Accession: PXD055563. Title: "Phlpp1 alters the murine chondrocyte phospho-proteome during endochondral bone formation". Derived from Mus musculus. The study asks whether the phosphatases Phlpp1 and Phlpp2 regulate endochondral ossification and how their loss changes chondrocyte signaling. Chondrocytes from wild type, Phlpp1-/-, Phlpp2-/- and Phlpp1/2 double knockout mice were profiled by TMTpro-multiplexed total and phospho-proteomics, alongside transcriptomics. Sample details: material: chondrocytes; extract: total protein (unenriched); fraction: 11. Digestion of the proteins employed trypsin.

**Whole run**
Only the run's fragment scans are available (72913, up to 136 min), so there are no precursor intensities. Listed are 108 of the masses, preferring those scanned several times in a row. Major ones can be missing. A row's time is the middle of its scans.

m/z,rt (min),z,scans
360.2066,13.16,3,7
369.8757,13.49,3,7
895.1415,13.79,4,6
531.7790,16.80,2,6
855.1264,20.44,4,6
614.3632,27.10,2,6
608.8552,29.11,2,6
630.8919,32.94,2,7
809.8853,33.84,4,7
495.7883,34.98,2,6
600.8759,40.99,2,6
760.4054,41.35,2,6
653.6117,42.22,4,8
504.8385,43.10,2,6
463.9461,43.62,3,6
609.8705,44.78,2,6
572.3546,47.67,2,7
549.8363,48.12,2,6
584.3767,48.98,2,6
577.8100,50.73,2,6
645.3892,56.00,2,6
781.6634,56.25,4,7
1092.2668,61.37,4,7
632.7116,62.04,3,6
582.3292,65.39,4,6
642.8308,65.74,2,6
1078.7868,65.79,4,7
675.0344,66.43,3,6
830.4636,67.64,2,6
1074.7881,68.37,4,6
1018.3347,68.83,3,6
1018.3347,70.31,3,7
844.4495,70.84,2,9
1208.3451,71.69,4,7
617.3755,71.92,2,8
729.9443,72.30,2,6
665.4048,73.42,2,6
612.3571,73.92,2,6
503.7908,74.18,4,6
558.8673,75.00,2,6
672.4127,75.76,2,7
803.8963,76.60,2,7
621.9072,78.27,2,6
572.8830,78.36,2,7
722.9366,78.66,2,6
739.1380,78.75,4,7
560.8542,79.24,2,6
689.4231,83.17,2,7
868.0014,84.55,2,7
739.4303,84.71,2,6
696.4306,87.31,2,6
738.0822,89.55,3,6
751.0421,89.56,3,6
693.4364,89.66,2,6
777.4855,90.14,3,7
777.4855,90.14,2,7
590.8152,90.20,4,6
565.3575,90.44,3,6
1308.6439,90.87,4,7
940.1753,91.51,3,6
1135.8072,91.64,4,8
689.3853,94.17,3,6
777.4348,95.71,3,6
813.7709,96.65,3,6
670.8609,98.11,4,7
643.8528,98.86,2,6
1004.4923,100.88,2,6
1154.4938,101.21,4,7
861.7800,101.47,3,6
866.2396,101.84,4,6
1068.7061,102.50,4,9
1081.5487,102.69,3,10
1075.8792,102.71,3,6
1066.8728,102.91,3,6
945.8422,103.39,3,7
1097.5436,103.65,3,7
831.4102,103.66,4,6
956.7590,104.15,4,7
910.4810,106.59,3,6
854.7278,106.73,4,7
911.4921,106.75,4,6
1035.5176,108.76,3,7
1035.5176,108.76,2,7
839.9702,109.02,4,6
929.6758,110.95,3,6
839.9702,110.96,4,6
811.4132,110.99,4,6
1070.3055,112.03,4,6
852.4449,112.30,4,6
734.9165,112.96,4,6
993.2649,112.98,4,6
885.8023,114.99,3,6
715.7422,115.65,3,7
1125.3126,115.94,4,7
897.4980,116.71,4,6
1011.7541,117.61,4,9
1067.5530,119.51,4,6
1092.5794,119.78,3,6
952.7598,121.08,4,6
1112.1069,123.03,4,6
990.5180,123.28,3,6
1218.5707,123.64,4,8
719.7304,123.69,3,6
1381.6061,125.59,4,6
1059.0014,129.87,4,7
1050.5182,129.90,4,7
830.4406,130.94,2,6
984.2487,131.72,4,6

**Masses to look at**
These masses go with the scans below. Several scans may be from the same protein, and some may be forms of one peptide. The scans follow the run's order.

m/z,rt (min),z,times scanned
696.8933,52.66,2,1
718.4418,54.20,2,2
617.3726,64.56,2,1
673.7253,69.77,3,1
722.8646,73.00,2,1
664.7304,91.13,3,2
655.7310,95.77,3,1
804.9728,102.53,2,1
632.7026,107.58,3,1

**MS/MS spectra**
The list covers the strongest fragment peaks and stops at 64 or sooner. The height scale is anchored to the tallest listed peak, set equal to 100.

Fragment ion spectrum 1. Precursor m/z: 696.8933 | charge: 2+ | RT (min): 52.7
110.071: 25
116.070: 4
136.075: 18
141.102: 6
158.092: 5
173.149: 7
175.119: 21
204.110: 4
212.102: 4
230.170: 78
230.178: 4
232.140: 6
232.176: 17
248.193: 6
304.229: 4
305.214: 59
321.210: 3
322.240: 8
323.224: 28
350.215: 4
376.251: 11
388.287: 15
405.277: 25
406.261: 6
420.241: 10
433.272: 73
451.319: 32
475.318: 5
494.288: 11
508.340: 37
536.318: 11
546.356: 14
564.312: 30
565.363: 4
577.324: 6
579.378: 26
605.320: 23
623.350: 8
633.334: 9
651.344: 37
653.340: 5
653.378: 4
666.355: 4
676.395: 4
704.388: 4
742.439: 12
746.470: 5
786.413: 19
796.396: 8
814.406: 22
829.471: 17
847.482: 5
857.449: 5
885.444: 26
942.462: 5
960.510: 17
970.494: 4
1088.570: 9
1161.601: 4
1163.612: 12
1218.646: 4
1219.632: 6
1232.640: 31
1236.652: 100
Peak labels: 451.32 y1 +K[+304.2071]; 508.34 y2 +G; 579.38 y3 +A; 742.44 y4 +Y; 829.47 y5 +S; 960.51 y6 +M; 433.27 b1 +[+304.2071]-Q; 564.31 b2 +M; 651.34 b3 +S; 814.41 b4 +Y; 885.44 b5 +A; 942.46 b6 +G; 633.33 b3-18; 796.40 b4-18; 405.28 a1; 536.32 a2; 623.35 a3; 786.41 a4; 857.45 a5; 136.08 Y immonium; 305.21 tag ion
Match: [+304.2071]-QMSYAGK[+304.2071]
Estimated confidence: 99%
Source protein: RNA-binding protein 7 (Rbm7, Q9CQT2)

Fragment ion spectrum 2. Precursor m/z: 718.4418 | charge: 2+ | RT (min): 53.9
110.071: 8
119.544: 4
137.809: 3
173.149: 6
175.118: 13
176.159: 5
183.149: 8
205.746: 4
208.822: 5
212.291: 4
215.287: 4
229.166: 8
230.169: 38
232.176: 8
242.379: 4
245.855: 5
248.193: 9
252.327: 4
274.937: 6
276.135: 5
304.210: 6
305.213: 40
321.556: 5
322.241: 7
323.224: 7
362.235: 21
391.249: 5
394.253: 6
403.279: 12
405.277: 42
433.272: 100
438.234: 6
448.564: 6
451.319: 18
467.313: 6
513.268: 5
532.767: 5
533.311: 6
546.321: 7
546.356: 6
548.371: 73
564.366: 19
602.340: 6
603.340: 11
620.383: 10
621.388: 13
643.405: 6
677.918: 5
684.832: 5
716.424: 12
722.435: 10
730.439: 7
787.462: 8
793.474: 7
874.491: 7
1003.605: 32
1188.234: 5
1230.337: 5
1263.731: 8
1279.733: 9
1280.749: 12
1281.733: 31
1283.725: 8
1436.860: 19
Peak labels: 451.32 y1 +K[+304.2071]; 548.37 y2 +P; 793.47 y5 +SGT; 1003.61 y7 +PL; 433.27 b1 +[+304.2071]-Q; 643.41 b3 +PL; 730.44 b4 +S; 787.46 b5 +G; 405.28 a1; 305.21 tag ion
Match: [+304.2071]-QPLSGTPK[+304.2071]
Estimated confidence: 98%
Source protein: Swi5-dependent recombination DNA repair protein 1 homolog (Sfr1, Q8BP27)

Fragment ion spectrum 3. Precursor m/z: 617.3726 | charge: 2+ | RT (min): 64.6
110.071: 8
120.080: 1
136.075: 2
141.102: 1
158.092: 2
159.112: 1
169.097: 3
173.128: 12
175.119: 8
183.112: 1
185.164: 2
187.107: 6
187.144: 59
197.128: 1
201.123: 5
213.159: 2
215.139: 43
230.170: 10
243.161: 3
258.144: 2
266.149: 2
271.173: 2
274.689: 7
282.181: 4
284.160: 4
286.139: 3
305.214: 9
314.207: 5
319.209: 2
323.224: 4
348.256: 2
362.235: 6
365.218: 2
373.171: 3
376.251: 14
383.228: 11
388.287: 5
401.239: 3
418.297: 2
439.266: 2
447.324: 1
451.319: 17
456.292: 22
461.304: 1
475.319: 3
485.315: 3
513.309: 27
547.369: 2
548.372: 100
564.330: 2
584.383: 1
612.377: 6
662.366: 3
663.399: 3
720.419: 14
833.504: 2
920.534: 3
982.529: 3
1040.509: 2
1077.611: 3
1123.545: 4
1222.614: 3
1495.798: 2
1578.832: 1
Peak labels: 451.32 y1 +K[+304.2071]; 548.37 y2 +P; 663.40 y3 +D; 720.42 y4 +G; 833.50 y5 +I; 920.53 y6 +S; 215.14 b2 +TI; 314.21 b3 +V; 401.24 b4 +S; 197.13 b2-18; 383.23 b4-18; 187.14 a2; 159.11 internal-VS-28; 169.10 internal-VS-18; 173.13 internal-SI-28; 183.11 internal-SI-18; 185.16 internal-IV-28; 187.11 internal-VS; 201.12 internal-SI; 213.16 internal-IV; 258.14 internal-SIG; 286.14 internal-IGD; 373.17 internal-SIGD; 305.21 tag ion
Match: TIVSIGDPK[+304.2071]
Estimated confidence: 99%
Source protein: Serine/threonine-protein kinase PAK 2 (Pak2, Q8CIN4)

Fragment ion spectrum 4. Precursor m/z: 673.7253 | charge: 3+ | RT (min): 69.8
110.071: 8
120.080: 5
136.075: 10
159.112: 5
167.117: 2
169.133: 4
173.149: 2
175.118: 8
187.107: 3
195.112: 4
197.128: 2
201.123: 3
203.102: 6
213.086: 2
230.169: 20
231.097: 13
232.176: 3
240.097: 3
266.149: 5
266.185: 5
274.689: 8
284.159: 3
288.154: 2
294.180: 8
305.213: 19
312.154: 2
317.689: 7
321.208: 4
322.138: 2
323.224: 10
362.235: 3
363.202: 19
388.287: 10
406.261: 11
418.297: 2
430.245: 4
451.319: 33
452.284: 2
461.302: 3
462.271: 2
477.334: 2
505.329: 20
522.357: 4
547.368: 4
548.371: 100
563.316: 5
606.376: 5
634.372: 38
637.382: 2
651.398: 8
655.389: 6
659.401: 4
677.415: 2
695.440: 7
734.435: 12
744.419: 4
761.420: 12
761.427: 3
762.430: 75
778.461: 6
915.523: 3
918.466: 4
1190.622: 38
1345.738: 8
Peak labels: 451.32 y1 +K[+304.2071]; 548.37 y2 +P; 274.69 y2^2; 677.42 y3 +E; 778.46 y4 +T; 406.26 b1 +[+304.2071]-T; 505.33 b2 +V; 634.37 b3 +E; 762.43 b4 +Q; 659.40 y3-18; 761.43 y4-17; 744.42 b4-18; 477.33 a2; 606.38 a3; 734.44 a4; 159.11 internal-VS-28; 167.12 internal-PP-28; 169.13 internal-PV-28; 187.11 internal-VS; 195.11 internal-PP; 197.13 internal-PV; 201.12 internal-VT; 203.10 internal-TE-28; 213.09 internal-TE-18; 231.10 internal-TE; 266.15 internal-PVS-18; 284.16 internal-PVS; 288.15 internal-SVT; 294.18 internal-PPV; 305.21 tag ion
Match: [+304.2071]-TVEQPPVSVTEPK[+304.2071]
Estimated confidence: 99%
Source protein: DNA polymerase delta subunit 3 (Pold3, Q9EQ28)

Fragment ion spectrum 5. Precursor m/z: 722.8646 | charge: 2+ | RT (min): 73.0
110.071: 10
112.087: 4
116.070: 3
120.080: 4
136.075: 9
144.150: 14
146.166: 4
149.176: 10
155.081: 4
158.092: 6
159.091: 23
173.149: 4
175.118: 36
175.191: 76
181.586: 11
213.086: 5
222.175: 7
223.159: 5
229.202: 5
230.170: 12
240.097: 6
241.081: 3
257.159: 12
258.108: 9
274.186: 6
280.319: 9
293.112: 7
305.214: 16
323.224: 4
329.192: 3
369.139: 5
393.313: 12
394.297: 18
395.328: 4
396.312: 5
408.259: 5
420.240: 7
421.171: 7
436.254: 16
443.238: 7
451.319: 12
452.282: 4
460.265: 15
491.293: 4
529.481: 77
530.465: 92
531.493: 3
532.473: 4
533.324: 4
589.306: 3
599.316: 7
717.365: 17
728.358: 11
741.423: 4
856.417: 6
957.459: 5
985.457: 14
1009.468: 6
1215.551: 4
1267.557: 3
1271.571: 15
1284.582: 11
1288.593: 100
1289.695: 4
Peak labels: 175.12 y1 +R; 274.19 y2 +V; 460.27 y3 +W; 589.31 y4 +E; 717.37 y5 +Q; 1009.47 y7 +YE; 436.25 b1 +[+304.2071]-M; 599.32 b2 +Y; 728.36 b3 +E; 856.42 b4 +Q; 985.46 b5 +E; 158.09 y1-17; 257.16 y2-17; 443.24 y3-17; 408.26 a1; 957.46 a5; 421.17 internal-YEQ; 112.09 R-17 immonium; 136.08 Y immonium; 159.09 W immonium; 305.21 tag ion
Match: [+304.2071]-MYEQEWVR
Estimated confidence: 99%
Source protein: Coagulation factor V (F5, O88783)

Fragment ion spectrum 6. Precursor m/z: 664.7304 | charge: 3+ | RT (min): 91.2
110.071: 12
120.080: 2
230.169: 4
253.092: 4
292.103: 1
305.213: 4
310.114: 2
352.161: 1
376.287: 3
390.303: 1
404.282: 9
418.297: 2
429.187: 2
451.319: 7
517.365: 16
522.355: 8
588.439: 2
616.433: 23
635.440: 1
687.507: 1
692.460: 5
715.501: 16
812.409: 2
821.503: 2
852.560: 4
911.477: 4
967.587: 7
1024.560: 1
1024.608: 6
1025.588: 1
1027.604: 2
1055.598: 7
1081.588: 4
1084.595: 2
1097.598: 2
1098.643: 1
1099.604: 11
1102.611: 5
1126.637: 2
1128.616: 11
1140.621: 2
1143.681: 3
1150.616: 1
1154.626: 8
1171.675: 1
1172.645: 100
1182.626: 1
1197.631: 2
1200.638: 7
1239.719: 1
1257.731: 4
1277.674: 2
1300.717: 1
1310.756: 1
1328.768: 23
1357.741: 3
Peak labels: 451.32 y1 +K[+304.2071]; 522.36 y2 +A; 635.44 y3 +L; 692.46 y4 +G; 821.50 y5 +E; 1025.59 y7 +GF; 1140.62 y8 +D; 1277.67 y9 +H; 404.28 b1 +[+304.2071]-V; 517.37 b2 +L; 616.43 b3 +V; 715.50 b4 +V; 852.56 b5 +H; 967.59 b6 +D; 1024.61 b7 +G; 1171.68 b8 +F; 1300.72 b9 +E; 1357.74 b10 +G; 376.29 a1; 588.44 a3; 687.51 a4; 1143.68 a8; 310.11 internal-HDG; 352.16 internal-VHD; 110.07 H immonium; 120.08 F immonium; 305.21 tag ion
Match: [+304.2071]-VLVVHDGFEGLAK[+304.2071]
Estimated confidence: 99%
Source protein: ATP-dependent 6-phosphofructokinase, muscle type (Pfkm, P47857)

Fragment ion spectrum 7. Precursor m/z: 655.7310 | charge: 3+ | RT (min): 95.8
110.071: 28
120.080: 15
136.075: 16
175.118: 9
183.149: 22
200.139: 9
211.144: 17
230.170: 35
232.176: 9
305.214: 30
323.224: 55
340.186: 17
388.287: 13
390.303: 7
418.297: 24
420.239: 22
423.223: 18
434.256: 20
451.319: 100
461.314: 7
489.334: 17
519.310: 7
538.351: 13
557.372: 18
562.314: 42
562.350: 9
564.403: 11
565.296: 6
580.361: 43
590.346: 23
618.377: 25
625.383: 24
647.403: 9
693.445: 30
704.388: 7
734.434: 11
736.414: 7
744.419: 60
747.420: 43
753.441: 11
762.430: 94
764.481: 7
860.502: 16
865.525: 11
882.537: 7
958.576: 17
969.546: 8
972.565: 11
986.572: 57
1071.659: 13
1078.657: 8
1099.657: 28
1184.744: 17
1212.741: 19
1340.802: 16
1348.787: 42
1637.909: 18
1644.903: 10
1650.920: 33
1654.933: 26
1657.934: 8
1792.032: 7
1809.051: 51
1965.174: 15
Peak labels: 451.32 y1 +K[+304.2071]; 538.35 y2 +S; 625.38 y3 +S; 753.44 y4 +Q; 461.31 b1 +[+304.2071]-R; 986.57 b5; 1099.66 b6 +L; 1212.74 b7 +L; 1340.80 b8 +Q; 736.41 y4-17; 744.42 y10-17^2; 557.37 b2-17; 969.55 b5-17; 958.58 a5; 1071.66 a6; 1184.74 a7; 1965.17 parent; 305.21 tag ion
Match: [+304.2071]-RIPWELLQSSK[+304.2071]
Estimated confidence: 99%
Source protein: Elongator complex protein 4 (Elp4, Q9ER73)
Apparently also in the isolation window: [+304.2071]-EQISPLETALEK[+304.2071], charge 3, m/z 656.05; its peaks: 562.31 b2; 580.36 y2; 693.45 y3; 762.43 b4; 764.48 y4; 865.53 y5; 972.57 b6

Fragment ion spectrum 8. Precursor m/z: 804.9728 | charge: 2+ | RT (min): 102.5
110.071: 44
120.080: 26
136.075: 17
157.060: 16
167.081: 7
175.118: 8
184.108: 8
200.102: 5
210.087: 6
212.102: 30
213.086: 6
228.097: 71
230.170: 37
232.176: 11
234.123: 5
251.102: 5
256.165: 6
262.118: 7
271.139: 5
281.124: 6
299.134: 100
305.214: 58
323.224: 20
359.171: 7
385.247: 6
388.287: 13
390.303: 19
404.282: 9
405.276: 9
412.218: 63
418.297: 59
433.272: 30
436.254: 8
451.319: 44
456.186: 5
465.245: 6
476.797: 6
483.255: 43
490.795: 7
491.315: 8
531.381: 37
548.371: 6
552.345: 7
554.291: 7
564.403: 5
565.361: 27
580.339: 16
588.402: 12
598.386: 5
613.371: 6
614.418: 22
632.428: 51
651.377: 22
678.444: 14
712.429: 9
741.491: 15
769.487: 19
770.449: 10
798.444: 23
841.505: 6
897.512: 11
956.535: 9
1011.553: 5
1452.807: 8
Peak labels: 451.32 y1 +K[+304.2071]; 598.39 y2 +F; 712.43 y3 +N; 433.27 b1 +[+304.2071]-Q; 580.34 b2 +F; 651.38 b3 +A; 798.44 b4 +F; 897.51 b5 +V; 1011.55 b6 +N; 405.28 a1; 552.35 a2; 770.45 a4; 120.08 F immonium; 305.21 tag ion
Match: [+304.2071]-QFAFVNFK[+304.2071]
Estimated confidence: 99%
Source protein: RNA-binding protein 7 (Rbm7, Q9CQT2)

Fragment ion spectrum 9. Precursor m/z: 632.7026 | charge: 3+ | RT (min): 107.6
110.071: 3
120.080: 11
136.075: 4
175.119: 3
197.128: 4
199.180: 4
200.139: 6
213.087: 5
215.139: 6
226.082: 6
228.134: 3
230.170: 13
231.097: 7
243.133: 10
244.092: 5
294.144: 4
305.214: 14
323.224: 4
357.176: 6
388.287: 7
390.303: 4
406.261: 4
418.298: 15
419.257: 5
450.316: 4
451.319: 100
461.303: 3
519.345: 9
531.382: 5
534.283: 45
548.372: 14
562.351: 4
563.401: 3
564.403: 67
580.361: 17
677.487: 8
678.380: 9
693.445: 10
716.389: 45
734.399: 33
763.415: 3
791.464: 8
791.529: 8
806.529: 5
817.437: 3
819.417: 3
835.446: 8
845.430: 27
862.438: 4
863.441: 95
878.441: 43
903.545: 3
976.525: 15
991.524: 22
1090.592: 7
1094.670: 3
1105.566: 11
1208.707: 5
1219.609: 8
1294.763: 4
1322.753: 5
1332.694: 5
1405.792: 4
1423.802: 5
Peak labels: 451.32 y1 +K[+304.2071]; 564.40 y2 +I; 677.49 y3 +L; 791.53 y4 +N; 419.26 b1 +[+304.2071]-N; 534.28 b2 +D; 734.40 b4 +VT; 863.44 b5 +E; 976.53 b6 +L; 1105.57 b7 +E; 1219.61 b8 +N; 1332.69 b9 +L; 903.55 y5-17; 716.39 b4-18; 845.43 b5-18; 835.45 a5; 200.14 internal-NL-28; 213.09 internal-TE-18; 215.14 internal-EL-28; 226.08 internal-EN-18; 228.13 internal-NL; 231.10 internal-TE; 243.13 internal-EL; 244.09 internal-EN; 357.18 internal-LEN; 305.21 tag ion
Match: [+304.2071]-NDVTELENLIK[+304.2071]
Estimated confidence: 99%
Source protein: Swi5-dependent recombination DNA repair protein 1 homolog (Sfr1, Q8BP27)

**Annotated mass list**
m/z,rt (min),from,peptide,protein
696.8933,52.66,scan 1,[+304.2071]-QMSYAGK[+304.2071],Rbm7
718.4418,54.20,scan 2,[+304.2071]-QPLSGTPK[+304.2071],Sfr1
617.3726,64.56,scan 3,TIVSIGDPK[+304.2071],Pak2
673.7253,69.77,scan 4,[+304.2071]-TVEQPPVSVTEPK[+304.2071],Pold3
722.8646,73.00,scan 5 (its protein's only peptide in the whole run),[+304.2071]-MYEQEWVR,F5 (rests on one peptide)
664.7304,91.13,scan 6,[+304.2071]-VLVVHDGFEGLAK[+304.2071],Pfkm
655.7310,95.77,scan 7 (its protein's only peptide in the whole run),[+304.2071]-RIPWELLQSSK[+304.2071],Elp4 (rests on one peptide)
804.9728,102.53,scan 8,[+304.2071]-QFAFVNFK[+304.2071],Rbm7
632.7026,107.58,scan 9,[+304.2071]-NDVTELENLIK[+304.2071],Sfr1

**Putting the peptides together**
- Scans 1 and 8: 2 peptides of RNA-binding protein 7 (Rbm7, Q9CQT2). These scans cover residues 51-58 and 153-159 of its 265 residues.
- Scans 2 and 9: 2 peptides of Swi5-dependent recombination DNA repair protein 1 homolog (Sfr1, Q8BP27). These scans cover residues 124-131 and 256-266 of its 319 residues.